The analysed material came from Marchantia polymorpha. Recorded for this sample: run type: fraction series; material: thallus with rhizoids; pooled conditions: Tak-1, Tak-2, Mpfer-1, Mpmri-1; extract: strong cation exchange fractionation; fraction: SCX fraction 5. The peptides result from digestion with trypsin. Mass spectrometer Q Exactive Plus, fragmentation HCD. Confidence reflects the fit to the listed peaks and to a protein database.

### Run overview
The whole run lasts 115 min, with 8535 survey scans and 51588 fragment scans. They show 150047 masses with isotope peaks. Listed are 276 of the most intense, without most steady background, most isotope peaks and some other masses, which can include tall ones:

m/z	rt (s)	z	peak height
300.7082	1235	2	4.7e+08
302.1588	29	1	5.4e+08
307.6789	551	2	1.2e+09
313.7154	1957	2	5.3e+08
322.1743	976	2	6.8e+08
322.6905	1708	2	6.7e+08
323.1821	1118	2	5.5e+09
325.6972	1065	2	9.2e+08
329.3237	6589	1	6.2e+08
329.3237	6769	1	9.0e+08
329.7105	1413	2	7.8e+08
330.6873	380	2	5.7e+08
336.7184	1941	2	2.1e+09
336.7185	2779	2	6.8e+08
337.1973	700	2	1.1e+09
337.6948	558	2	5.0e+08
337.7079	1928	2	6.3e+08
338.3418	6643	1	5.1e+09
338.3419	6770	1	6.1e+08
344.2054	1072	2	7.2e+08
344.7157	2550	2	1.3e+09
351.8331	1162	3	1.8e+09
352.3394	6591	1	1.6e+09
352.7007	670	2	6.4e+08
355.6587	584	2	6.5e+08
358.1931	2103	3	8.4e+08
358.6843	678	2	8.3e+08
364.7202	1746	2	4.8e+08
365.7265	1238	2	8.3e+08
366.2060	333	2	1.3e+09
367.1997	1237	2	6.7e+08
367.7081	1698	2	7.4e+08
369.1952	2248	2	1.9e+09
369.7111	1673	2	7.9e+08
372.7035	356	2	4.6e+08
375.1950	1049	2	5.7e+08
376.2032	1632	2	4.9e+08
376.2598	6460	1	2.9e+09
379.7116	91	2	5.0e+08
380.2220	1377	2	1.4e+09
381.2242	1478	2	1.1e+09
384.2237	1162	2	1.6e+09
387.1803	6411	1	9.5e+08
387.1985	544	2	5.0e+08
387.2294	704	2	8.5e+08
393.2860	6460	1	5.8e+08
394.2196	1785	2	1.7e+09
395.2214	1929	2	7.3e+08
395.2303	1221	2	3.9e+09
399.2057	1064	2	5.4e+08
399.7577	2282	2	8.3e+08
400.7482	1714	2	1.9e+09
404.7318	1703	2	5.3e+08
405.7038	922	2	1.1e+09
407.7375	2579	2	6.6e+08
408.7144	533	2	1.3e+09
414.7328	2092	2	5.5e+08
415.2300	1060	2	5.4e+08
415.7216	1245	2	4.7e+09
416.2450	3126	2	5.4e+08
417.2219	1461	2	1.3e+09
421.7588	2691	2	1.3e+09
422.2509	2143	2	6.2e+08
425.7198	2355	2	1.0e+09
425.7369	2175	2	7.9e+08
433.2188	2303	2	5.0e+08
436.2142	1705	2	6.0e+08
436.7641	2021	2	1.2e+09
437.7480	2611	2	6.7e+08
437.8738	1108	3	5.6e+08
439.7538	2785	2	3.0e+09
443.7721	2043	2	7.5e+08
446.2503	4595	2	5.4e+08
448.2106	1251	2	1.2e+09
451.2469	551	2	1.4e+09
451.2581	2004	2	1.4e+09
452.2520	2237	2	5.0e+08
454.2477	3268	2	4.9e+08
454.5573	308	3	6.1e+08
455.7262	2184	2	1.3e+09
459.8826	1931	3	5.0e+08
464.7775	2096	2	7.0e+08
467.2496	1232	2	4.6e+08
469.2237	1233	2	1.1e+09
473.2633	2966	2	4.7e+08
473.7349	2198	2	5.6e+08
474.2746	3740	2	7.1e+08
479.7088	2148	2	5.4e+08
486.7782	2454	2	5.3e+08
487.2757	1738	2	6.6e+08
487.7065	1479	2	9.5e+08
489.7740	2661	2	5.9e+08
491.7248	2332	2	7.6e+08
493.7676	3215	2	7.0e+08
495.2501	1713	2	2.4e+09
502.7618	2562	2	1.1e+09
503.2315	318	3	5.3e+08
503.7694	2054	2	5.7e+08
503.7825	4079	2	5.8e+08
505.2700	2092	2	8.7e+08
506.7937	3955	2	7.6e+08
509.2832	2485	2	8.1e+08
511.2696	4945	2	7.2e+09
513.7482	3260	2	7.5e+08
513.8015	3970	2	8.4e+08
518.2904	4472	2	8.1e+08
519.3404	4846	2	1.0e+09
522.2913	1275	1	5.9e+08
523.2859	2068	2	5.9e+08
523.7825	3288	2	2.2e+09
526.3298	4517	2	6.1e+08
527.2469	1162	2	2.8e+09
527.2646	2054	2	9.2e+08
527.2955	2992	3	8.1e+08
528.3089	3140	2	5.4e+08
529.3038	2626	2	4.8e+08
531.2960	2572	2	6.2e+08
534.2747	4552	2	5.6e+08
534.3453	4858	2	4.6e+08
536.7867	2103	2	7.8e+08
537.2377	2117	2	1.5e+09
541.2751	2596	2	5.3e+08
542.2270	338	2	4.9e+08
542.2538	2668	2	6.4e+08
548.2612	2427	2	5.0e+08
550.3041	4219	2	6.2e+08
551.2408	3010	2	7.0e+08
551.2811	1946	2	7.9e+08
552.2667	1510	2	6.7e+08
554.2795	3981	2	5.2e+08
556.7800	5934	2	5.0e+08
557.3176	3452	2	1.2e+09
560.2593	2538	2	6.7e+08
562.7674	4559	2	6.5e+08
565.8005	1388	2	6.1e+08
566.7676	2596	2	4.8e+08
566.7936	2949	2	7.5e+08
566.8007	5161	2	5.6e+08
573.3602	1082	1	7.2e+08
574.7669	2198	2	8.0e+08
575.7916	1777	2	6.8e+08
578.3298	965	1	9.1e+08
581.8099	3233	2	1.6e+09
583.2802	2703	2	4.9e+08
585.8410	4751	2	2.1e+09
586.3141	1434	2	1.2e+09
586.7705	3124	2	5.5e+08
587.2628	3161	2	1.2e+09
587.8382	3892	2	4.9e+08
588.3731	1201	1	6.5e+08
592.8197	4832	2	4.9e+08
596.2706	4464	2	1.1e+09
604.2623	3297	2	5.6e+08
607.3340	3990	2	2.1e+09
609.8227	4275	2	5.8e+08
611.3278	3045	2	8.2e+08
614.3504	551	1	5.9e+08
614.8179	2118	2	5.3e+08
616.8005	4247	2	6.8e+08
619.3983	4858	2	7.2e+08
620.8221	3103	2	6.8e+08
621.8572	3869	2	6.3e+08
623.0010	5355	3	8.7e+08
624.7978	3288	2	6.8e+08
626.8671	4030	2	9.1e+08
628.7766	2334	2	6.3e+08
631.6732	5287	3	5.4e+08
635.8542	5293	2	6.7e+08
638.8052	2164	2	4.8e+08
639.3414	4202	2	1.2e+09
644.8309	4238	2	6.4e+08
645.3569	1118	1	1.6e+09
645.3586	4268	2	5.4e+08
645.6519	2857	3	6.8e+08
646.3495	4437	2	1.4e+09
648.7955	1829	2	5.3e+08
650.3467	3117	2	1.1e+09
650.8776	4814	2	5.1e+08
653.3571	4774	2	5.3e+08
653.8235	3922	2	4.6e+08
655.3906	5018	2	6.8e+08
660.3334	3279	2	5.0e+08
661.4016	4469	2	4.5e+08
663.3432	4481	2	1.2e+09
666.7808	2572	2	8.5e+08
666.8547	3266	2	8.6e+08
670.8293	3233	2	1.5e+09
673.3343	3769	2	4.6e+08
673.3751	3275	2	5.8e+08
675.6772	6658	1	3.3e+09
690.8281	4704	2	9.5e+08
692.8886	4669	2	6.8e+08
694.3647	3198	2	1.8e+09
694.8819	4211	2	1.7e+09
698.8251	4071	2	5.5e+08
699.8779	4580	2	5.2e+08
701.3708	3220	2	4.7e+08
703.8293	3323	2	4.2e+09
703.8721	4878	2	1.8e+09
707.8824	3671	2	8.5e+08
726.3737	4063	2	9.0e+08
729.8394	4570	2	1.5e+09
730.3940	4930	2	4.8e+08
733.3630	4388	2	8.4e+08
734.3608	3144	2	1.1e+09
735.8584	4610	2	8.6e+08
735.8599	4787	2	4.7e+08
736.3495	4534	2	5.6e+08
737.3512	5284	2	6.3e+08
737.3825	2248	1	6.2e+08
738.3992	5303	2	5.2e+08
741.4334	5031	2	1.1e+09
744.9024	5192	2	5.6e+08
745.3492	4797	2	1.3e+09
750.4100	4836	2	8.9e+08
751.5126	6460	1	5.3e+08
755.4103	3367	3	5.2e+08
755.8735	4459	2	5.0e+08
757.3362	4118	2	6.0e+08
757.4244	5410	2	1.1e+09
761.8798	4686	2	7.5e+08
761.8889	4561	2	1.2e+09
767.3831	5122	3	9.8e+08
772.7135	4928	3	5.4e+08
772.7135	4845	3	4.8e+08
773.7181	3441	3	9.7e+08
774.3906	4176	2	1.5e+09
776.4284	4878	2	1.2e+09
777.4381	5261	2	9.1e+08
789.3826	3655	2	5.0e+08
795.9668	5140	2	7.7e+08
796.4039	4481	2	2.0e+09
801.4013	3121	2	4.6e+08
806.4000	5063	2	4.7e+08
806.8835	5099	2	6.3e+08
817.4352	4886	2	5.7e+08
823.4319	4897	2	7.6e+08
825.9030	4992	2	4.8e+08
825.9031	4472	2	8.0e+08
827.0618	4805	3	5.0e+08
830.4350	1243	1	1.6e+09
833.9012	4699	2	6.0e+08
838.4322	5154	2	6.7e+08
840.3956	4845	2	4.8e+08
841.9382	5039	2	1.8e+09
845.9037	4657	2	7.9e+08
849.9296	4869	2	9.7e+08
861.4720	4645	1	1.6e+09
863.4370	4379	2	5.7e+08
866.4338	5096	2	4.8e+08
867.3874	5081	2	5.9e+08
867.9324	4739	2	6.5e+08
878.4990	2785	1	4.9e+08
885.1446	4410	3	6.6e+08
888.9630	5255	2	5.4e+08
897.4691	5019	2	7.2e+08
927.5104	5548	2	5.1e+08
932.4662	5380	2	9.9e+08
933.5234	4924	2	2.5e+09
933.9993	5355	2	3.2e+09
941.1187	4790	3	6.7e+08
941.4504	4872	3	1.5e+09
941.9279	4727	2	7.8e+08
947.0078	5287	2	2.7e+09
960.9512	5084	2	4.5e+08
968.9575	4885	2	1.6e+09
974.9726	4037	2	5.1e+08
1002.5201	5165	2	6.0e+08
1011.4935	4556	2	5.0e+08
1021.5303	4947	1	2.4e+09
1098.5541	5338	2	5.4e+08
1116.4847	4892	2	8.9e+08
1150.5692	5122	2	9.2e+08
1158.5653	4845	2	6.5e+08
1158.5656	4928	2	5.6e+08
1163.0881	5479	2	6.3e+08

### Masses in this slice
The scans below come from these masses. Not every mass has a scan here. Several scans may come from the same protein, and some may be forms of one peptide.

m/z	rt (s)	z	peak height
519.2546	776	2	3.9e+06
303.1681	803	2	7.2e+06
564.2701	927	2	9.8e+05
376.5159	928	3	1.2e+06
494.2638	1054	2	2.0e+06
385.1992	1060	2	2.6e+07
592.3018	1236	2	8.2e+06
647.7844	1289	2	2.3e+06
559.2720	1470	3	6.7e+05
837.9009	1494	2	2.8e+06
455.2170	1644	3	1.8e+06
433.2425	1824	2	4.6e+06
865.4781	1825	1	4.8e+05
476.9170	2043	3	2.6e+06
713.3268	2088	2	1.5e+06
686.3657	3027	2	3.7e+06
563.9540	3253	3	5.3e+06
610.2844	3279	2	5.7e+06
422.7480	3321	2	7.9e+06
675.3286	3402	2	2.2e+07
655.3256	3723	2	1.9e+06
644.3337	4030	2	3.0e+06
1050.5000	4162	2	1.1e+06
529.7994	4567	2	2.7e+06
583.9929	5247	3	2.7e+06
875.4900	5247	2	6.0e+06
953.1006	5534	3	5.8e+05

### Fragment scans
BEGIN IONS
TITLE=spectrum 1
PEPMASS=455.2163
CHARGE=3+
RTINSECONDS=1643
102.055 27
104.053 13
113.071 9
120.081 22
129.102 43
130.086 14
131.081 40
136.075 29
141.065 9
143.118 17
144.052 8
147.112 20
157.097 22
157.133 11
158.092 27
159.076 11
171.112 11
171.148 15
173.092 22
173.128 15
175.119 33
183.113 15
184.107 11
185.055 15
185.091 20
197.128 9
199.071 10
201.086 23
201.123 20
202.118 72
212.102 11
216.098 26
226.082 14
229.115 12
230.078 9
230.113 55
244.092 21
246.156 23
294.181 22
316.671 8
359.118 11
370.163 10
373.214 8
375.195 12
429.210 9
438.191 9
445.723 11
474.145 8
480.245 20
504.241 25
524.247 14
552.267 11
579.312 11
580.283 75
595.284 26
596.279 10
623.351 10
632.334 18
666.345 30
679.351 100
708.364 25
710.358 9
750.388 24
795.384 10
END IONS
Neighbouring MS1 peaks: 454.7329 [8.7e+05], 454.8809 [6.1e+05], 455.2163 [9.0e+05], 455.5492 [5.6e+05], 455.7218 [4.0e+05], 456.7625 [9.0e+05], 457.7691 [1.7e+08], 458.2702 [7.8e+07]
Plausible peptides: not identified

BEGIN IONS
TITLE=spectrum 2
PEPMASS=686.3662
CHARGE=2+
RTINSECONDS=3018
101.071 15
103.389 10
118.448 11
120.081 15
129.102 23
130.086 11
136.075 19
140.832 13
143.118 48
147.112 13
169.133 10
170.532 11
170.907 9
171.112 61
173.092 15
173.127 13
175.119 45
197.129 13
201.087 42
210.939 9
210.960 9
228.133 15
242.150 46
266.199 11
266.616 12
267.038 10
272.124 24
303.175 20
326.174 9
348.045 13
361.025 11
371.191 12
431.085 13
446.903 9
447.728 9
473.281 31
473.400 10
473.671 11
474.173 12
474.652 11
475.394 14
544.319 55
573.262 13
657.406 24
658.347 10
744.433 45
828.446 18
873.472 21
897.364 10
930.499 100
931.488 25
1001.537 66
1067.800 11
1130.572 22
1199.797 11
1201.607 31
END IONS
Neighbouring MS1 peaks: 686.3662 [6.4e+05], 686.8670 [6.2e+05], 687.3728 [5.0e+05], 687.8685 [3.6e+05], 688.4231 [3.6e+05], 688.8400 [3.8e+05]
Plausible peptides:
1. AVAEAGESLAAVQR (confidence 99%)
From: tRNA pseudouridine(55) synthase (AXG93_3037s1060, A0A176WMS7)
Ion assignments: 101.071 imm(Q) | 143.118 a2 | 171.112 b2 | 173.092 internal-AE-CO | 175.119 y1 | 201.087 internal-AE | 228.133 internal-VQ | 242.150 b3 | 272.124 internal-AEA | 303.175 y2 | 371.191 b4 | 473.281 y4 | 544.319 y5 | 657.406 y6 | 744.433 y7 | 873.472 y8 | 930.499 y9 | 1001.537 y10 | 1130.572 y11 | 1201.607 y12

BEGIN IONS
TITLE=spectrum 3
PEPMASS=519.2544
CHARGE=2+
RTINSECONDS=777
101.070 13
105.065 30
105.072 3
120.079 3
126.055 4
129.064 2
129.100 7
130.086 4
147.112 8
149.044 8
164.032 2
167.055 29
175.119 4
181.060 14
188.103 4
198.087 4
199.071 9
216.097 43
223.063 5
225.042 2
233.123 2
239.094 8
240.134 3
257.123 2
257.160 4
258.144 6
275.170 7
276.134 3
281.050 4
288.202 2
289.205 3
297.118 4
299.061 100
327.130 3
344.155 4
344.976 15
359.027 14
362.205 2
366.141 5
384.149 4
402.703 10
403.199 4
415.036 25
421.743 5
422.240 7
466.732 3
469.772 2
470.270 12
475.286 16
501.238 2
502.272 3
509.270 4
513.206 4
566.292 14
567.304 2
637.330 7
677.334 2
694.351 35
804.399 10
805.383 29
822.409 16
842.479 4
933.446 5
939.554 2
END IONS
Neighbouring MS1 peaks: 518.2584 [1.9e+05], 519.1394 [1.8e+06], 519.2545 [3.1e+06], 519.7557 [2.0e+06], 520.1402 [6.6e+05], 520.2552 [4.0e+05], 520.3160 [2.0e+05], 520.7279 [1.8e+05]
Plausible peptides:
1. SQQGAGSFQK (confidence 99%)
From: Small ribosomal subunit protein uS15c (Mp_1g23490, A0AAF6ATH0)
Ion assignments: 101.070 imm(Q) | 120.079 imm(F) | 129.100 y1-H2O | 130.086 y1-NH3 | 147.112 y1 | 188.103 a2 | 198.087 b2-H2O | 199.071 b2-NH3 | 216.097 b2 | 257.123 internal-QGA | 257.160 y2-H2O | 258.144 y2-NH3 | 275.170 y2 | 327.130 b3-NH3 | 344.155 b3 | 384.149 b4-NH3 | 402.703 y8-H2O^2 | 403.199 y8-NH3^2 | 422.240 y3 | 466.732 y9-H2O^2 | 509.270 y4 | 566.292 y5 | 637.330 y6 | 694.351 y7 | 804.399 y8-H2O | 805.383 y8-NH3 | 822.409 y8 | 933.446 y9-NH3

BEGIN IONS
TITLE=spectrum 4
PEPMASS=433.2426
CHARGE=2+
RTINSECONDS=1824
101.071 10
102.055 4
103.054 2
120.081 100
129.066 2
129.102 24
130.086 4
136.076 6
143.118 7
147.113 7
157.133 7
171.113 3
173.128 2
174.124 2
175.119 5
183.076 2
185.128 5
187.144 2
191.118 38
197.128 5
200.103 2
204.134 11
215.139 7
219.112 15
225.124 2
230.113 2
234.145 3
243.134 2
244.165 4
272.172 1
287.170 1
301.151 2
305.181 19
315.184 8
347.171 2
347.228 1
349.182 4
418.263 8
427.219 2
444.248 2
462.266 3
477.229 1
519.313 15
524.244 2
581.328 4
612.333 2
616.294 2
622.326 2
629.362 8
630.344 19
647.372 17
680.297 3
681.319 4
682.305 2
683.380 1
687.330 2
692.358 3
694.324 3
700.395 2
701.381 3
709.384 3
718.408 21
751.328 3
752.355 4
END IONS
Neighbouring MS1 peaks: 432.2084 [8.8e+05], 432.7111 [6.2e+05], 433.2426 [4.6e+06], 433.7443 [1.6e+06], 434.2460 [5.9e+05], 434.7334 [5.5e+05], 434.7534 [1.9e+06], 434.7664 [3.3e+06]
Plausible peptides:
1. FAQTLTGK (confidence 99%)
From: Tyrosine-protein phosphatase domain-containing protein (AXG93_669s1190, A0A176WA32)
Ion assignments: 101.071 imm(Q) | 120.081 imm(F) | 129.102 y1-H2O | 130.086 y1-NH3 | 147.113 y1 | 187.144 internal-TL-CO | 191.118 a2 | 197.128 internal-TL-H2O | 200.103 internal-AQ | 204.134 y2 | 215.139 internal-TL | 219.112 b2 | 230.113 internal-QT | 287.170 y3-H2O | 301.151 internal-AQT | 305.181 y3 | 315.184 y6-H2O^2 | 347.171 b3 | 418.263 y4 | 444.248 internal-QTLT | 519.313 y5 | 629.362 y6-H2O | 630.344 y6-NH3 | 647.372 y6 | 700.395 y7-H2O | 701.381 y7-NH3 | 718.408 y7

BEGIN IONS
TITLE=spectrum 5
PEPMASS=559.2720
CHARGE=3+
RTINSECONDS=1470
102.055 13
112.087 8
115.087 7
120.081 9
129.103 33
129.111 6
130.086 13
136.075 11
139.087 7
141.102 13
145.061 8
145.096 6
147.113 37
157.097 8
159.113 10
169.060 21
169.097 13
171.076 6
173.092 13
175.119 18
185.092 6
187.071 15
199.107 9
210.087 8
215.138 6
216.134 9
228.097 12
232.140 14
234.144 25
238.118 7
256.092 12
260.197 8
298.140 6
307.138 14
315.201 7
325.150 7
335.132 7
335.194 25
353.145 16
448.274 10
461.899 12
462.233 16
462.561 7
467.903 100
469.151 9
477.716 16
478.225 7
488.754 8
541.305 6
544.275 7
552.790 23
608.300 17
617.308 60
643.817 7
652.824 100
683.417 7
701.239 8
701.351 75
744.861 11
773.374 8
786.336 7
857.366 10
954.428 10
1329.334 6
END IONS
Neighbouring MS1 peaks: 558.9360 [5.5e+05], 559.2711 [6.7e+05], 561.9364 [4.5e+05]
Plausible peptides:
1. EGSPAEQDRQEITSK as its M+1 isotope (confidence 99%)
From: Small ribosomal subunit protein uS15c (Mp_1g23490, A0AAF6ATH0)
Ion assignments: 102.055 a1 | 112.087 imm(R-NH3) | 129.103 y1-H2O | 130.086 y1-NH3 | 141.102 internal-PA-CO | 145.061 internal-GS | 147.113 y1 | 157.097 internal-SP-CO | 169.060 b2-H2O | 169.097 internal-PA | 185.092 internal-SP | 187.071 b2 | 215.138 internal-IT | 216.134 y2-H2O | 234.144 y2 | 256.092 b3-H2O | 298.140 internal-PAE | 335.194 y3 | 353.145 b4-H2O | 448.274 y4 | 467.903 y12^3 | 488.754 y8^2 | 544.275 y9-NH3^2 | 552.790 y9^2 | 608.300 y10-H2O^2 | 617.308 y10^2 | 643.817 y11-H2O^2 | 652.824 y11^2 | 701.351 y12^2 | 744.861 y13^2 | 773.374 y14^2

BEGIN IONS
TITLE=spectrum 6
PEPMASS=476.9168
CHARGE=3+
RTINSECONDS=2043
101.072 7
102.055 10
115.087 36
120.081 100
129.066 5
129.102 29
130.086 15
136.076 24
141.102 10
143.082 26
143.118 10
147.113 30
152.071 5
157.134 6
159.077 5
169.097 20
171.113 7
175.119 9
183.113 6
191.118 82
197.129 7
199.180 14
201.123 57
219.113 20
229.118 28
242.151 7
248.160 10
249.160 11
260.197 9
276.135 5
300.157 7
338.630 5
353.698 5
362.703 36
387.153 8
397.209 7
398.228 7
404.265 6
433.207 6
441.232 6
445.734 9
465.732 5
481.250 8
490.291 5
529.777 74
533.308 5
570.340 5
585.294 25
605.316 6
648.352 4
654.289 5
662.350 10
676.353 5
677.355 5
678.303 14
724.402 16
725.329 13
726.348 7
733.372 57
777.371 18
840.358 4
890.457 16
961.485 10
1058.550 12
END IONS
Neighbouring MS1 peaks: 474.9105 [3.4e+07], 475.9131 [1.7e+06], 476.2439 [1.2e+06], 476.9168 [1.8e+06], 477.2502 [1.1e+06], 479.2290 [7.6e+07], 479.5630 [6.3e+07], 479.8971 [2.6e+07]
Plausible peptides:
1. AAVEPALDEETRK (confidence 99%)
From: C2 NT-type domain-containing protein (AXG93_2884s1090, A0A176WNA3)
Ion assignments: 102.055 imm(E) | 115.087 a2 | 129.102 y1-H2O | 130.086 y1-NH3 | 143.082 b2 | 147.113 y1 | 242.151 b3 | 300.157 internal-AVE | 397.209 internal-AVEP | 404.265 y3 | 445.734 y7^2 | 481.250 y8^2 | 529.777 y9^2 | 533.308 y4 | 585.294 y10-H2O^2 | 662.350 y5 | 777.371 y6 | 890.457 y7 | 961.485 y8 | 1058.550 y9

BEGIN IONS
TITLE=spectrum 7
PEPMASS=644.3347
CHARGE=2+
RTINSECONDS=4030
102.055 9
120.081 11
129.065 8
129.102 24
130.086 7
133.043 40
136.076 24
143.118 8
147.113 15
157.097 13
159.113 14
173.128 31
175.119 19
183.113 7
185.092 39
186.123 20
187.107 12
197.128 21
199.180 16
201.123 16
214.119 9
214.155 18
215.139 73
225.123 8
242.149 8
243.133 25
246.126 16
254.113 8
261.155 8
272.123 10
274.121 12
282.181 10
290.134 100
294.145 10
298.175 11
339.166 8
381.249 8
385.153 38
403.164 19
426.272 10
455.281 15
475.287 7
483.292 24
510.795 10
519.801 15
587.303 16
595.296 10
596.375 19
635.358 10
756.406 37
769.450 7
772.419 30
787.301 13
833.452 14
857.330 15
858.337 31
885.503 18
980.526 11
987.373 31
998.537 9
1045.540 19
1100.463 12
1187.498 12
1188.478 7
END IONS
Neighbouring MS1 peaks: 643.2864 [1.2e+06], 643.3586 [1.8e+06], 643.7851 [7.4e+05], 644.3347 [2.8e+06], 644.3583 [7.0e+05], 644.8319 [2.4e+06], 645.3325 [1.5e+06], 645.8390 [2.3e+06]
Plausible peptides:
1. EIC(+57.02)LGKPSLPSS (confidence 90%)
From: SET domain-containing protein (MARPO_0082s0074, A0A2R6WK59)
Ion assignments: 102.055 a1 | 133.043 imm(C(cam)) | 215.139 a2 | 225.123 b2-H2O | 243.133 b2 | 272.123 y3-H2O | 290.134 y3 | 298.175 internal-PSL | 385.153 b3-H2O | 403.164 b3 | 426.272 internal-KPSL | 587.303 y6 | 772.419 y8 | 885.503 y9 | 980.526 b9-H2O | 998.537 b9 | 1045.540 y10

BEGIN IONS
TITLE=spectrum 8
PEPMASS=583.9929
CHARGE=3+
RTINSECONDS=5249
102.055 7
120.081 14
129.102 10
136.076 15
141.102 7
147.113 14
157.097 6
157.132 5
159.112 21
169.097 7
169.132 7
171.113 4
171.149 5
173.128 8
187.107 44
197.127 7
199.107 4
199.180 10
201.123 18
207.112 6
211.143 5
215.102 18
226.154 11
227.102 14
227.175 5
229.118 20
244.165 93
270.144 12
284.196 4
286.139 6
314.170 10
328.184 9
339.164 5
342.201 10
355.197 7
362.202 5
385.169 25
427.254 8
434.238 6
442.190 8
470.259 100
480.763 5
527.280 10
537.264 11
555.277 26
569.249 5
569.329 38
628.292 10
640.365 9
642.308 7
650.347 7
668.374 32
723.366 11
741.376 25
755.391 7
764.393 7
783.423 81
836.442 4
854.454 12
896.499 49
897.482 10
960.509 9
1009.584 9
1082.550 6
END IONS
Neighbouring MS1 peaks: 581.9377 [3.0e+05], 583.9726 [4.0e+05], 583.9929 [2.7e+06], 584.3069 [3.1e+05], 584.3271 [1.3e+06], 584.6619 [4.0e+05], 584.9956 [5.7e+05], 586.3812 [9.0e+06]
Plausible peptides:
1. VSPATDGLLLDVVPEPK (confidence 99%)
From: Lipoyl-binding domain-containing protein (AXG93_2210s1080, A0A176VWN7)
Ion assignments: 102.055 imm(E) | 129.102 y1-H2O | 147.113 y1 | 159.112 a2 | 169.097 b2-H2O | 169.132 internal-VP-CO | 171.113 internal-GL | 187.107 b2 | 197.127 internal-VP | 199.107 internal-PE-CO | 199.180 internal-LL-CO | 201.123 internal-LD-CO | 215.102 internal-DV | 226.154 y2-H2O | 227.102 internal-PE | 227.175 internal-LL | 229.118 internal-LD | 244.165 y2 | 270.144 internal-PAT | 284.196 internal-GLL | 286.139 internal-DGL | 314.170 internal-DVV | 328.184 internal-LDV | 342.201 internal-LLD | 355.197 b4 | 385.169 internal-PATD | 427.254 internal-LDVV | 442.190 internal-PATDG | 470.259 y4 | 555.277 internal-PATDGL | 569.329 y5 | 628.292 b7 | 723.366 b8-H2O | 741.376 b8 | 783.423 y7 | 836.442 b9-H2O | 854.454 b9 | 896.499 y8 | 1009.584 y9

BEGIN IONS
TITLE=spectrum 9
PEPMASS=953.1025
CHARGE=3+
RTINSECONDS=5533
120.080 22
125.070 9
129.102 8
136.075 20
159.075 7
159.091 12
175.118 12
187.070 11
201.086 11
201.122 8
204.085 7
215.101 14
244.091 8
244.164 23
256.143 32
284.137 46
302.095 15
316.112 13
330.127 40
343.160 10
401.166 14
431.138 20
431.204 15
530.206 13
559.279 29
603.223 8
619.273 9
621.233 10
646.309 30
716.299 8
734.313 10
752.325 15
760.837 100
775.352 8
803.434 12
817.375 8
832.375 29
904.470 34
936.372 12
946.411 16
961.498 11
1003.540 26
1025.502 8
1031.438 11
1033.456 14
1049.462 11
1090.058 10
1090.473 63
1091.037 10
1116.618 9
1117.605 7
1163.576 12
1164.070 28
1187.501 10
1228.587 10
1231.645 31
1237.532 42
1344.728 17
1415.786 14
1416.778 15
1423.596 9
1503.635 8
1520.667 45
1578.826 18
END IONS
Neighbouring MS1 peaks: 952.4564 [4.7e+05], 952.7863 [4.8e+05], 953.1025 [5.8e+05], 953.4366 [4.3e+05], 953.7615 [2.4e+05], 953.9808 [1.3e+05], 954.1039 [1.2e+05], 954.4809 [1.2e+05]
Plausible peptides:
1. SSTDTELSDLSSIPWFGSNGESPASER as its M+1 isotope (confidence 99%)
From: Small ribosomal subunit protein uS15c (Mp_1g23490, A0AAF6ATH0)
Ion assignments: 120.080 imm(F) | 159.075 internal-AS | 159.091 imm(W) | 175.118 y1 | 187.070 internal-GE | 201.122 internal-LS | 256.143 internal-PW-CO | 284.137 internal-PW | 343.160 internal-SPAS | 431.204 internal-PWF | 559.279 y5 | 603.223 b6-H2O | 619.273 y12^2 | 621.233 b6 | 646.309 y6 | 716.299 b7-H2O | 734.313 b7 | 752.325 y14-NH3^2 | 760.837 y14^2 | 775.352 y7 | 817.375 y15^2 | 832.375 y8 | 936.372 b9 | 946.411 y9 | 1031.438 b10-H2O | 1033.456 y10 | 1049.462 b10 | 1090.473 y11 | 1237.532 y12 | 1423.596 y13 | 1503.635 y14-NH3 | 1520.667 y14

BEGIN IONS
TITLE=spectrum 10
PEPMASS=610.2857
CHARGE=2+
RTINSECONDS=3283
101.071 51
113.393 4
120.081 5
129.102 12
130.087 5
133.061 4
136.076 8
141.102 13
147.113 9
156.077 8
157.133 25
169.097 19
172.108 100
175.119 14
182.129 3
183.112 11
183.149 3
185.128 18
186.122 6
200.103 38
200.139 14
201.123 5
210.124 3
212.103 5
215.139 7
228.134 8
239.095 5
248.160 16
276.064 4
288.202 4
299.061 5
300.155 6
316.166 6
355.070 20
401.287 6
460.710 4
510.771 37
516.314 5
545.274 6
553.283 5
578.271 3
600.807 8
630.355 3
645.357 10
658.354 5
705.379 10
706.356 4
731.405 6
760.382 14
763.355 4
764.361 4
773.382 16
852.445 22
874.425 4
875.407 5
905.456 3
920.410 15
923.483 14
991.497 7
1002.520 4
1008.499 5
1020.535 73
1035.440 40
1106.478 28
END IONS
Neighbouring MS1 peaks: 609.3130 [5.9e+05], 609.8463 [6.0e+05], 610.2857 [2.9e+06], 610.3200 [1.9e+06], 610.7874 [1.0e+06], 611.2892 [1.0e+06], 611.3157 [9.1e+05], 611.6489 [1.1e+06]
Plausible peptides:
1. IADC(+57.02)DEDLLR (confidence 99%)
From: SET domain-containing protein (MARPO_0082s0074, A0A2R6WK59)
Ion assignments: 157.133 a2 | 175.119 y1 | 185.128 b2 | 288.202 y2 | 300.155 b3 | 401.287 y3 | 460.710 y7^2 | 516.314 y4 | 645.357 y5 | 760.382 y6 | 920.410 y7 | 1035.440 y8 | 1106.478 y9

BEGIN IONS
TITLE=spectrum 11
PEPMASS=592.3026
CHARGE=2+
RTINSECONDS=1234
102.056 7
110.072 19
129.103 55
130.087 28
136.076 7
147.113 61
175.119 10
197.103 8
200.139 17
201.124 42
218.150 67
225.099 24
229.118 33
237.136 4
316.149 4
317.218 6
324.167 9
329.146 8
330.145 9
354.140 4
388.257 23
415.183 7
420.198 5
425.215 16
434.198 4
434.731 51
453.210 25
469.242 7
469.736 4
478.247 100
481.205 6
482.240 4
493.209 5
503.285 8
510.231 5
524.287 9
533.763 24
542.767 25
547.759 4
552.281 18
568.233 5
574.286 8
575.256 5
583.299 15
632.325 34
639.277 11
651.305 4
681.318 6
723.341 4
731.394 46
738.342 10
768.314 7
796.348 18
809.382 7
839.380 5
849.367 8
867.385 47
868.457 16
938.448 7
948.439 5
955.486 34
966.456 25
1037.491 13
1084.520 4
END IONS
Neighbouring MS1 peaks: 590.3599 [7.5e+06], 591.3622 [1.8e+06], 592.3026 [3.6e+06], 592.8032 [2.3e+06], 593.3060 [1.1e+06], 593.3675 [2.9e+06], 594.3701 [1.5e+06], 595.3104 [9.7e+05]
Plausible peptides:
1. VESHVEDAVAK (confidence 99%)
From: Succinate-semialdehyde dehydrogenase (Mp_6g21500, A0AAF6BUK0)
Ion assignments: 102.056 imm(E) | 110.072 imm(H) | 129.103 y1-H2O | 130.087 y1-NH3 | 147.113 y1 | 197.103 internal-SH-CO | 200.139 y2-H2O | 201.124 a2 | 218.150 y2 | 225.099 internal-SH | 229.118 b2 | 237.136 internal-HV | 316.149 b3 | 317.218 y3 | 324.167 internal-SHV | 354.140 internal-ESH | 388.257 y4 | 415.183 internal-VEDA | 425.215 a4 | 434.198 b8^2 | 434.731 y8^2 | 453.210 b4 | 469.242 y9-H2O^2 | 469.736 y9-NH3^2 | 478.247 y9^2 | 481.205 internal-HVED | 503.285 y5 | 524.287 a5 | 533.763 y10-H2O^2 | 542.767 y10^2 | 552.281 b5 | 583.299 prec-H2O^2 | 632.325 y6 | 681.318 b6 | 731.394 y7 | 796.348 b7 | 849.367 b8-H2O | 867.385 b8 | 868.457 y8 | 948.439 b9-H2O | 955.486 y9 | 966.456 b9 | 1037.491 b10 | 1084.520 y10

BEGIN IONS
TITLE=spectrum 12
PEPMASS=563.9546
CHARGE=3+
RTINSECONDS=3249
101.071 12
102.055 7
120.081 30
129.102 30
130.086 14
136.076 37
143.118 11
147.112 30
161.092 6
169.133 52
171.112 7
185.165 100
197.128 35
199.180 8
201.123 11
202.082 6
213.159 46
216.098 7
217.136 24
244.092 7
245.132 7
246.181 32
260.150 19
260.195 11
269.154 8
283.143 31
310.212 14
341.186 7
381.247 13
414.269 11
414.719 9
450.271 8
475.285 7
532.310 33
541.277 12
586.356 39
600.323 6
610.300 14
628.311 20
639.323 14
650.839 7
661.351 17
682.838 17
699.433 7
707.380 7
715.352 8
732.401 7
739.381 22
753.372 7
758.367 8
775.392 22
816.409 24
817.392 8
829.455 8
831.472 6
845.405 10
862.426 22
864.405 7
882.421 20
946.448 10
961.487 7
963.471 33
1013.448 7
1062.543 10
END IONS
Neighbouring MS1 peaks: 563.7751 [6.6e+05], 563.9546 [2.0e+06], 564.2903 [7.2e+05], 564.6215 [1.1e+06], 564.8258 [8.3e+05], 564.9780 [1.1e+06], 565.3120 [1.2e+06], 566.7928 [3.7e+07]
Plausible peptides: no confident match

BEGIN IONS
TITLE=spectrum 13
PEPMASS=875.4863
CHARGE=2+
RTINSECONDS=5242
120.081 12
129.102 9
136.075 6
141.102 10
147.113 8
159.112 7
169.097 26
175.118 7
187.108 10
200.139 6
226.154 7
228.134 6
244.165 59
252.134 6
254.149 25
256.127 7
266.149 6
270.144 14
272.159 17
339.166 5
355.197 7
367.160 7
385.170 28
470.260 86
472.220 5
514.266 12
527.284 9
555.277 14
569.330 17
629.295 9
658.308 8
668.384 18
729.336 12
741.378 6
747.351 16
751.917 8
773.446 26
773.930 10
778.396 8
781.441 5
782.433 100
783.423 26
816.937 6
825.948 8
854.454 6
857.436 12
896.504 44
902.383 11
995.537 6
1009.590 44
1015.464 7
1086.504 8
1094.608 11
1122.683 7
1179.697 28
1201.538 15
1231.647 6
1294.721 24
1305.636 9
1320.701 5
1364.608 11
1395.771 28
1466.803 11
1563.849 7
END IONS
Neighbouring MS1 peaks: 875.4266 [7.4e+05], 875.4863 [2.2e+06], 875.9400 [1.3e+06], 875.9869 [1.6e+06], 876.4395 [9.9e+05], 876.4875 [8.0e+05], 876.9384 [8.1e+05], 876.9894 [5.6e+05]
The same neutral mass as scan 8, at another charge and at about the same time. Shared peaks include that scan's b9, y1, y2, y4, y5, y7, y8 and y9.
Plausible peptides:
1. VSPATDGLLLDVVPEPK (confidence 99%)
From: Lipoyl-binding domain-containing protein (AXG93_2210s1080, A0A176VWN7)
Ion assignments: 129.102 y1-H2O | 147.113 y1 | 159.112 a2 | 169.097 b2-H2O | 187.108 b2 | 226.154 y2-H2O | 244.165 y2 | 252.134 internal-PAT-H2O | 256.127 internal-SPA | 266.149 b3-H2O | 270.144 internal-PAT | 355.197 b4 | 385.170 internal-PATD | 470.260 y4 | 555.277 internal-PATDGL | 569.330 y5 | 741.378 b8 | 782.433 y15^2 | 783.423 y7 | 816.937 y16-H2O^2 | 825.948 y16^2 | 854.454 b9 | 896.504 y8 | 1009.590 y9 | 1122.683 y10 | 1179.697 y11 | 1294.721 y12 | 1395.771 y13 | 1466.803 y14 | 1563.849 y15

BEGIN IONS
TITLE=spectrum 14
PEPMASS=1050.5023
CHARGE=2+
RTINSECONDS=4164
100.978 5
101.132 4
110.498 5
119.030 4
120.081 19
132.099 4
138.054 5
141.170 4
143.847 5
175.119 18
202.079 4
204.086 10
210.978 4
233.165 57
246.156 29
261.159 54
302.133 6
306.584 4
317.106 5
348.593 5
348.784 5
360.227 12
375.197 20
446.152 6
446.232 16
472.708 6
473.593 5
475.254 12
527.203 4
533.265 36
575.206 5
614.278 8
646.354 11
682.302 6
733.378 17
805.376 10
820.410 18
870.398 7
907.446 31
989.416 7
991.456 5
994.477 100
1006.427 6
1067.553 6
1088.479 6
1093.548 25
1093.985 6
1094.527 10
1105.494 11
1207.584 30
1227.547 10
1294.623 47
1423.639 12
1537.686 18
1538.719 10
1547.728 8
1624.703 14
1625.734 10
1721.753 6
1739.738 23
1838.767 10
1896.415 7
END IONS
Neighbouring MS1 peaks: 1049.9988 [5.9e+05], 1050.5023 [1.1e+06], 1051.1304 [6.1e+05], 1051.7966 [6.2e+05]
Plausible peptides:
1. FIVDSNESNVSSSSLSAEAR as its M+1 isotope (confidence 99%)
From: DCD domain-containing protein (Mp_6g13020, A0AAF6BRI3)
Ion assignments: 120.081 imm(F) | 175.119 y1 | 233.165 a2 | 246.156 y2 | 261.159 b2 | 302.133 internal-VDS | 317.106 internal-DSN | 360.227 b3 | 375.197 y3 | 446.152 internal-DSNE | 446.232 y4 | 475.254 b4 | 533.265 y5 | 646.354 y6 | 733.378 y7 | 805.376 b7 | 820.410 y8 | 870.398 y17^2 | 907.446 y9 | 989.416 b9-NH3 | 994.477 y10 | 1088.479 b10-NH3 | 1093.548 y11 | 1105.494 b10 | 1207.584 y12 | 1294.623 y13 | 1423.639 y14 | 1537.686 y15 | 1721.753 y17-H2O | 1739.738 y17

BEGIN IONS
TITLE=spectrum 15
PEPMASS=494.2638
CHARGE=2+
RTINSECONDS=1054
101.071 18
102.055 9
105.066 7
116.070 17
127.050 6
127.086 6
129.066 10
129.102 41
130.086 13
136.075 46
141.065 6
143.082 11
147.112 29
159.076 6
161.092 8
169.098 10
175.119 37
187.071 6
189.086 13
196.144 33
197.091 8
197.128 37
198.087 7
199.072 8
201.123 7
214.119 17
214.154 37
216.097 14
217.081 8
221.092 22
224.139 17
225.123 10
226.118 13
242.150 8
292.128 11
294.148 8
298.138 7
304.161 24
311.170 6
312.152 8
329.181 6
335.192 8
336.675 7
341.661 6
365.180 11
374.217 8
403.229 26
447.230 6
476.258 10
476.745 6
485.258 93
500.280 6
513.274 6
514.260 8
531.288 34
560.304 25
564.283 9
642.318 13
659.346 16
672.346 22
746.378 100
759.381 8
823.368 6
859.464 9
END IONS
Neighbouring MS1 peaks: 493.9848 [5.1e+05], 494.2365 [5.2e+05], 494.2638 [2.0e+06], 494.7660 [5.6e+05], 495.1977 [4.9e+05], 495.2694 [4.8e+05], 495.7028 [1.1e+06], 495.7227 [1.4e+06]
Plausible peptides:
1. QLSQQVER (confidence 99%)
From: C2 NT-type domain-containing protein (AXG93_2884s1090, A0A176WNA3)
Ion assignments: 101.071 a1 | 102.055 imm(E) | 175.119 y1 | 198.087 internal-SQ-H2O | 201.123 internal-LS | 214.154 a2 | 216.097 internal-SQ | 224.139 b2-H2O | 225.123 b2-NH3 | 242.150 b2 | 304.161 y2 | 311.170 b3-H2O | 312.152 b3-NH3 | 329.181 b3 | 365.180 y6-NH3^2 | 403.229 y3 | 485.258 prec-H2O^2 | 513.274 y4-H2O | 514.260 y4-NH3 | 531.288 y4 | 642.318 y5-NH3 | 659.346 y5 | 746.378 y6 | 859.464 y7

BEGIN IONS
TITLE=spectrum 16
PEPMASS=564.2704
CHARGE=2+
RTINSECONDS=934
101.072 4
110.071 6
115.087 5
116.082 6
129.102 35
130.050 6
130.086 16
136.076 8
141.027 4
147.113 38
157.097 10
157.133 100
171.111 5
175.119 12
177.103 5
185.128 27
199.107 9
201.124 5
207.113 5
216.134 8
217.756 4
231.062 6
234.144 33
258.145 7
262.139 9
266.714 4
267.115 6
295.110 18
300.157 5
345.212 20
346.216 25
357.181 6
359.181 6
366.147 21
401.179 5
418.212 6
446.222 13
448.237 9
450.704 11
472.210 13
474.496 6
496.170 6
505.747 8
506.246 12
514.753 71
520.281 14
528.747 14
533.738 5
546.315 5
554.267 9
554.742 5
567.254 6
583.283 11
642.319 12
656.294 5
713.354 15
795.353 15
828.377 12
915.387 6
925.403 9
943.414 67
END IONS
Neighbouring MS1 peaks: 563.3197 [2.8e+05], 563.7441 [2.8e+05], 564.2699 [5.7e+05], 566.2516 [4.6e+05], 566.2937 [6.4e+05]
Plausible peptides:
1. AIDDAGHSVDK (confidence 99%)
From: tRNA pseudouridine(55) synthase (AXG93_3037s1060, A0A176WMS7)
Ion assignments: 110.071 imm(H) | 129.102 y1-H2O | 130.086 y1-NH3 | 147.113 y1 | 157.133 a2 | 185.128 b2 | 231.062 internal-DD | 262.139 y2 | 300.157 b3 | 357.181 y7^2 | 448.237 y4 | 472.210 y9^2 | 528.747 y10^2 | 642.319 y6 | 713.354 y7 | 828.377 y8 | 925.403 y9-H2O | 943.414 y9

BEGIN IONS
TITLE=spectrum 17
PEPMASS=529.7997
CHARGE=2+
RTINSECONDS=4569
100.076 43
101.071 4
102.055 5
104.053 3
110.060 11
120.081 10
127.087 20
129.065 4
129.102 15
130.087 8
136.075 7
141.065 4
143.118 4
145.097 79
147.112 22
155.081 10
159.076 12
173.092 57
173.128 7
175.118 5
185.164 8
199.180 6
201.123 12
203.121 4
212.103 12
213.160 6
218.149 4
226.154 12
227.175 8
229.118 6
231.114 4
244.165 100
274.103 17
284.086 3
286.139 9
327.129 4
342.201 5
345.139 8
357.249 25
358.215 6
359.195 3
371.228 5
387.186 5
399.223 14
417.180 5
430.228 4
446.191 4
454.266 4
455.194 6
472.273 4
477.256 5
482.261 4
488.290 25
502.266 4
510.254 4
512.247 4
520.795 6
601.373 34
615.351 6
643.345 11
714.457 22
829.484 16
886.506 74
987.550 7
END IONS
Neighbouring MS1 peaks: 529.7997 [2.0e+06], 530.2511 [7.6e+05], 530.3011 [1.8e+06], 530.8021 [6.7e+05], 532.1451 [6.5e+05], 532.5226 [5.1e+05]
Plausible peptides:
1. ATGDLLMLPK (confidence 99%)
From: C2 NT-type domain-containing protein (AXG93_2884s1090, A0A176WNA3)
Ion assignments: 104.053 imm(M) | 129.102 y1-H2O | 130.087 y1-NH3 | 141.065 internal-TG-H2O | 145.097 a2 | 147.112 y1 | 155.081 b2-H2O | 159.076 internal-TG | 173.092 b2 | 199.180 internal-LL-CO | 201.123 internal-DL-CO | 212.103 b3-H2O | 226.154 y2-H2O | 227.175 internal-LL | 229.118 internal-DL | 244.165 y2 | 274.103 internal-TGD | 286.139 internal-GDL | 327.129 b4-H2O | 342.201 internal-DLL | 345.139 b4 | 357.249 y3 | 358.215 internal-LLM | 387.186 internal-TGDL | 399.223 internal-GDLL | 488.290 y4 | 520.795 prec-H2O^2 | 601.373 y5 | 714.457 y6 | 829.484 y7 | 886.506 y8 | 987.550 y9

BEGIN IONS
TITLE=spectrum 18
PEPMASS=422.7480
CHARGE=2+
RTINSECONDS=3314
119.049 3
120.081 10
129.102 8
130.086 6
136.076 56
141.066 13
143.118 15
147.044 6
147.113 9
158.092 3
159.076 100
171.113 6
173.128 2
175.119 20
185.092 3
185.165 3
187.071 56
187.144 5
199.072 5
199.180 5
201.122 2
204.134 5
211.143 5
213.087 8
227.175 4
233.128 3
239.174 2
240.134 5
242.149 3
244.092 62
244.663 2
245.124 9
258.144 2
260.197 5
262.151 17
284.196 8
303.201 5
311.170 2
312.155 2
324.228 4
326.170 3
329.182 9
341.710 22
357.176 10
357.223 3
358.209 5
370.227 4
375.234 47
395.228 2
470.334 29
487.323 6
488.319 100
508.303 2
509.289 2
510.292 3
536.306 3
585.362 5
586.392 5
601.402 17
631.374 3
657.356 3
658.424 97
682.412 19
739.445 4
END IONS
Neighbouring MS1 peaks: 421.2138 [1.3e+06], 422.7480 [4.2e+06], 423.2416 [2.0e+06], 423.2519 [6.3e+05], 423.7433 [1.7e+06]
Plausible peptides:
1. DAGLLLSR (confidence 99%)
From: Succinate-semialdehyde dehydrogenase (Mp_6g21500, A0AAF6BUK0)
Ion assignments: 143.118 internal-GL-CO | 158.092 y1-NH3 | 159.076 a2 | 171.113 internal-GL | 173.128 internal-LS-CO | 175.119 y1 | 187.071 b2 | 199.180 internal-LL-CO | 201.122 internal-LS | 227.175 internal-LL | 242.149 internal-AGL | 244.092 b3 | 244.663 y4^2 | 245.124 y2-NH3 | 262.151 y2 | 284.196 internal-GLL | 329.182 a4 | 357.176 b4 | 357.223 y3-H2O | 358.209 y3-NH3 | 375.234 y3 | 488.319 y4 | 601.402 y5 | 658.424 y6

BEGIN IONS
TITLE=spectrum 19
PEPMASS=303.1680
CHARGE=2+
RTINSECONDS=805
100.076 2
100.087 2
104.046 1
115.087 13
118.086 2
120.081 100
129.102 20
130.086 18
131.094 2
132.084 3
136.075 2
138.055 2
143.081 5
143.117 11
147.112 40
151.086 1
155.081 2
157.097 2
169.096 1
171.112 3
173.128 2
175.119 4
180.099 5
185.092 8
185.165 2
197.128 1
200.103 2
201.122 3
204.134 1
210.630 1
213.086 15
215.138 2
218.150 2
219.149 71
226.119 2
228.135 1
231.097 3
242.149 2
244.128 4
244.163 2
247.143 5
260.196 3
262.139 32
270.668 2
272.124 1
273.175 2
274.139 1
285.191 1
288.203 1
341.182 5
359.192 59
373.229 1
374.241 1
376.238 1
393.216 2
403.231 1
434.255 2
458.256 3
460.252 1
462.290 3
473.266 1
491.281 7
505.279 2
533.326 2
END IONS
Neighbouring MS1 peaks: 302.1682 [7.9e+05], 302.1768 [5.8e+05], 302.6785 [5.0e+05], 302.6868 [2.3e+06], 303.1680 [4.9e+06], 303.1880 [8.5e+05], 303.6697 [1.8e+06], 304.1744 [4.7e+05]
Plausible peptides: unknown

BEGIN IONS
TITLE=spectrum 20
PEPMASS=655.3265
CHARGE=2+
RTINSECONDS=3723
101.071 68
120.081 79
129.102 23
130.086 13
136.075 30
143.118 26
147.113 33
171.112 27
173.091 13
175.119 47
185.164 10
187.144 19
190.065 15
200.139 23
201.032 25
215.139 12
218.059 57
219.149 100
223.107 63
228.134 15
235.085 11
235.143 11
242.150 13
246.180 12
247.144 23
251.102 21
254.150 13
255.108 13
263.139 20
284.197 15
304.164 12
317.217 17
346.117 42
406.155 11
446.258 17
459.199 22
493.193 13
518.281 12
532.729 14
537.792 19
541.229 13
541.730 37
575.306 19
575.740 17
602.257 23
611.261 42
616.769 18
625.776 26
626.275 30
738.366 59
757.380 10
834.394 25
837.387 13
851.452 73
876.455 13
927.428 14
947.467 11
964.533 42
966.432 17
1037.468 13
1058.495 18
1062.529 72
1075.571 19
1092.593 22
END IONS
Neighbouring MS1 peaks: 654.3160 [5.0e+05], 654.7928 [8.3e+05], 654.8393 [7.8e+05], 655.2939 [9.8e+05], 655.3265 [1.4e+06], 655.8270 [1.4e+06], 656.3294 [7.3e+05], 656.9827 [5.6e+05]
Plausible peptides:
1. GC(+57.02)QLLYEEAVK (confidence 99%)
From: SET domain-containing protein (MARPO_0082s0074, A0A2R6WK59)
Ion assignments: 101.071 imm(Q) | 129.102 y1-H2O | 130.086 y1-NH3 | 136.075 imm(Y) | 147.113 y1 | 190.065 a2 | 218.059 b2 | 246.180 y2 | 317.217 y3 | 346.117 b3 | 446.258 y4 | 459.199 b4 | 493.193 internal-YEEA | 537.792 y9-H2O^2 | 575.306 y5 | 738.366 y6 | 851.452 y7 | 964.533 y8 | 1075.571 y9-NH3 | 1092.593 y9

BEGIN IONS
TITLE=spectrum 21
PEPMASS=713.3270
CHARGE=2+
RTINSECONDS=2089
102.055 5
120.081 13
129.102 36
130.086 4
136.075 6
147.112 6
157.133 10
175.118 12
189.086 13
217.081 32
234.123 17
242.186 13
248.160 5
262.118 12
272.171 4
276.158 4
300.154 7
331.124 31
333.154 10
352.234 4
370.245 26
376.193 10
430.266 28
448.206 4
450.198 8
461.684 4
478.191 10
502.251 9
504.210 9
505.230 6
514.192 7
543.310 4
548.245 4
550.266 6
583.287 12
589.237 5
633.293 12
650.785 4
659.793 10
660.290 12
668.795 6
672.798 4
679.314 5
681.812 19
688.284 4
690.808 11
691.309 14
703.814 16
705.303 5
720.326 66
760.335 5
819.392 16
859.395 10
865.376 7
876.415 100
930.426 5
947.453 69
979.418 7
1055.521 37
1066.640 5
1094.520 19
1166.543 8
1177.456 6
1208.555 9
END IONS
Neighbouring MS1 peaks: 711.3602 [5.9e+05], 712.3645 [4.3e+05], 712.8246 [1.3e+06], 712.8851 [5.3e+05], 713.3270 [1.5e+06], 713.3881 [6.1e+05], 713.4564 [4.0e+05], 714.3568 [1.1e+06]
Plausible peptides:
1. SENFAGVSQENSR as its M+1 isotope (confidence 99%)
From: DCD domain-containing protein (Mp_6g13020, A0AAF6BRI3)
Ion assignments: 102.055 imm(E) | 120.081 imm(F) | 175.118 y1 | 189.086 a2 | 217.081 b2 | 234.123 internal-NF-CO | 262.118 internal-NF | 331.124 b3 | 333.154 internal-NFA | 376.193 y3 | 450.198 a4 | 478.191 b4 | 505.230 y4 | 633.293 y5 | 703.814 prec-H2O^2 | 720.326 y6 | 819.392 y7 | 859.395 y8-NH3 | 876.415 y8 | 930.426 y9-NH3 | 947.453 y9 | 1094.520 y10 | 1208.555 y11

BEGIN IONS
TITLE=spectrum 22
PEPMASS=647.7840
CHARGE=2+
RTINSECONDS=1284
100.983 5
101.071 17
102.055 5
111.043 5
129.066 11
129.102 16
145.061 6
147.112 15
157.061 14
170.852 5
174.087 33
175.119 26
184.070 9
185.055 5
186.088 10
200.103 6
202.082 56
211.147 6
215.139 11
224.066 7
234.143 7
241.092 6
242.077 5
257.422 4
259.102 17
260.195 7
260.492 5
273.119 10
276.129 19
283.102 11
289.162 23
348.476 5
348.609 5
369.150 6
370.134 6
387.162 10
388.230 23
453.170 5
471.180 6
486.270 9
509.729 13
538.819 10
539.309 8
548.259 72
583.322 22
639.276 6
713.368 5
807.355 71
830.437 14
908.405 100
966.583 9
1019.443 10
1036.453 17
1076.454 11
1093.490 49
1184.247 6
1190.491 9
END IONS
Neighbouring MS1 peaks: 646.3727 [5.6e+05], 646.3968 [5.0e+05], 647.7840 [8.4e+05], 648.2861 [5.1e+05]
Plausible peptides:
1. NSGQTC(+57.02)VC(+57.02)VNR (confidence 99%)
From: Succinate-semialdehyde dehydrogenase (Mp_6g21500, A0AAF6BUK0)
Ion assignments: 101.071 imm(Q) | 145.061 internal-SG | 174.087 a2 | 175.119 y1 | 184.070 b2-H2O | 185.055 b2-NH3 | 186.088 internal-GQ | 202.082 b2 | 241.092 b3-H2O | 242.077 b3-NH3 | 259.102 b3 | 273.119 internal-SGQ | 289.162 y2 | 369.150 b4-H2O | 370.134 b4-NH3 | 387.162 b4 | 388.230 y3 | 471.180 b5-NH3 | 509.729 y8-H2O^2 | 548.259 y4 | 639.276 prec-NH3^2 | 807.355 y6 | 908.405 y7 | 1019.443 y8-NH3 | 1076.454 y9-NH3 | 1093.490 y9

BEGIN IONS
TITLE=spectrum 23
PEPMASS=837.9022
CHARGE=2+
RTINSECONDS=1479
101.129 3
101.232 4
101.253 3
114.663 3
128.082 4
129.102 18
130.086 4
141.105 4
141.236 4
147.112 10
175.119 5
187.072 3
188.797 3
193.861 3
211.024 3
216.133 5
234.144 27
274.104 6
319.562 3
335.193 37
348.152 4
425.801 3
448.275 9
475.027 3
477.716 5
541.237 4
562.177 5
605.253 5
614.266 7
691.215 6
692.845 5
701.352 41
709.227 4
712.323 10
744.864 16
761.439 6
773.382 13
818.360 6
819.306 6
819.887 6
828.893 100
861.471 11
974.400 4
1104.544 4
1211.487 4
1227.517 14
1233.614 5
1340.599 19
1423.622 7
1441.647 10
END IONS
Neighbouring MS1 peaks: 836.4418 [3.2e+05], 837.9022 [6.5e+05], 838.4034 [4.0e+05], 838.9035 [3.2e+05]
Plausible peptides:
1. EGSPAEQDRQEITSK (confidence 99%)
From: Small ribosomal subunit protein uS15c (Mp_1g23490, A0AAF6ATH0)
Ion assignments: 129.102 y1-H2O | 130.086 y1-NH3 | 147.112 y1 | 187.072 b2 | 216.133 y2-H2O | 234.144 y2 | 274.104 b3 | 335.193 y3 | 448.275 y4 | 541.237 b10-NH3^2 | 605.253 b11-H2O^2 | 614.266 b11^2 | 692.845 y12-NH3^2 | 701.352 y12^2 | 712.323 b13-H2O^2 | 744.864 y13^2 | 773.382 y14^2 | 828.893 prec-H2O^2 | 861.471 y7 | 1104.544 y9 | 1227.517 b11 | 1233.614 y10 | 1340.599 b12 | 1423.622 b13-H2O | 1441.647 b13

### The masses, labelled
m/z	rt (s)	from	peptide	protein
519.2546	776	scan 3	SQQGAGSFQK	Small ribosomal subunit protein uS15c (A0AAF6ATH0)
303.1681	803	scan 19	unassigned	-
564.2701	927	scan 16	AIDDAGHSVDK	tRNA pseudouridine(55) synthase (A0A176WMS7)
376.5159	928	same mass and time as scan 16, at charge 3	AIDDAGHSVDK	tRNA pseudouridine(55) synthase (A0A176WMS7)
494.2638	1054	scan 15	QLSQQVER	C2 NT-type domain-containing protein (A0A176WNA3)
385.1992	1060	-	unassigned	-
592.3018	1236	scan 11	VESHVEDAVAK	Succinate-semialdehyde dehydrogenase (A0AAF6BUK0)
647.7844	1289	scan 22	NSGQTC(+57.02)VC(+57.02)VNR	Succinate-semialdehyde dehydrogenase (A0AAF6BUK0)
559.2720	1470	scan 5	EGSPAEQDRQEITSK as its M+1 isotope	Small ribosomal subunit protein uS15c (A0AAF6ATH0)
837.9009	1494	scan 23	EGSPAEQDRQEITSK	Small ribosomal subunit protein uS15c (A0AAF6ATH0)
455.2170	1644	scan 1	unassigned	-
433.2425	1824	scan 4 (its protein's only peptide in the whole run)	FAQTLTGK	Tyrosine-protein phosphatase domain-containing protein (A0A176WA32) (rests on one peptide)
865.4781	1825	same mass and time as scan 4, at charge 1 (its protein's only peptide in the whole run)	FAQTLTGK	Tyrosine-protein phosphatase domain-containing protein (A0A176WA32) (rests on one peptide)
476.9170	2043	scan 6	AAVEPALDEETRK	C2 NT-type domain-containing protein (A0A176WNA3)
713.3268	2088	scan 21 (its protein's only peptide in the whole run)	SENFAGVSQENSR as its M+1 isotope	DCD domain-containing protein (A0AAF6BRI3) (rests on one peptide)
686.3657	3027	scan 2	AVAEAGESLAAVQR	tRNA pseudouridine(55) synthase (A0A176WMS7)
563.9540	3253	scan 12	unassigned	-
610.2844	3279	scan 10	IADC(+57.02)DEDLLR	SET domain-containing protein (A0A2R6WK59)
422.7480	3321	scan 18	DAGLLLSR	Succinate-semialdehyde dehydrogenase (A0AAF6BUK0)
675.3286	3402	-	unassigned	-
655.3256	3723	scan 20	GC(+57.02)QLLYEEAVK	SET domain-containing protein (A0A2R6WK59)
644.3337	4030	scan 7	EIC(+57.02)LGKPSLPSS	SET domain-containing protein (A0A2R6WK59)
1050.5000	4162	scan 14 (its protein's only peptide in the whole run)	FIVDSNESNVSSSSLSAEAR as its M+1 isotope	DCD domain-containing protein (A0AAF6BRI3) (rests on one peptide)
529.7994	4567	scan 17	ATGDLLMLPK	C2 NT-type domain-containing protein (A0A176WNA3)
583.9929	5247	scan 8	VSPATDGLLLDVVPEPK	Lipoyl-binding domain-containing protein (A0A176VWN7)
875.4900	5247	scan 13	VSPATDGLLLDVVPEPK	Lipoyl-binding domain-containing protein (A0A176VWN7)
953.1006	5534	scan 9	SSTDTELSDLSSIPWFGSNGESPASER as its M+1 isotope	Small ribosomal subunit protein uS15c (A0AAF6ATH0)

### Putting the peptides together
- Scans 2 and 16: 2 peptides of tRNA pseudouridine(55) synthase (AXG93_3037s1060, A0A176WMS7). These scans cover residues 122-132 and 253-266 of its 619 residues.
- Scans 3, 5, 9 and 23: 3 peptides of Small ribosomal subunit protein uS15c (Mp_1g23490, A0AAF6ATH0). These scans cover residues 78-87, 129-143 and 157-183 of its 327 residues.
- Scans 6, 15 and 17: 3 peptides of C2 NT-type domain-containing protein (AXG93_2884s1090, A0A176WNA3). These scans cover residues 192-204, 788-795 and 1189-1198 of its 1434 residues.
- Scans 7, 10 and 20: 3 peptides of SET domain-containing protein (MARPO_0082s0074, A0A2R6WK59). These scans cover residues 178-187, 254-264 and 592-603 of its 603 residues.
- Scans 11, 18 and 22: 3 peptides of Succinate-semialdehyde dehydrogenase (Mp_6g21500, A0AAF6BUK0). These scans cover residues 47-54, 326-336 and 382-392 of its 528 residues.
- Scans 14 and 21: 2 peptides of DCD domain-containing protein (Mp_6g13020, A0AAF6BRI3). These scans cover residues 345-364 and 1018-1030 of its 1381 residues.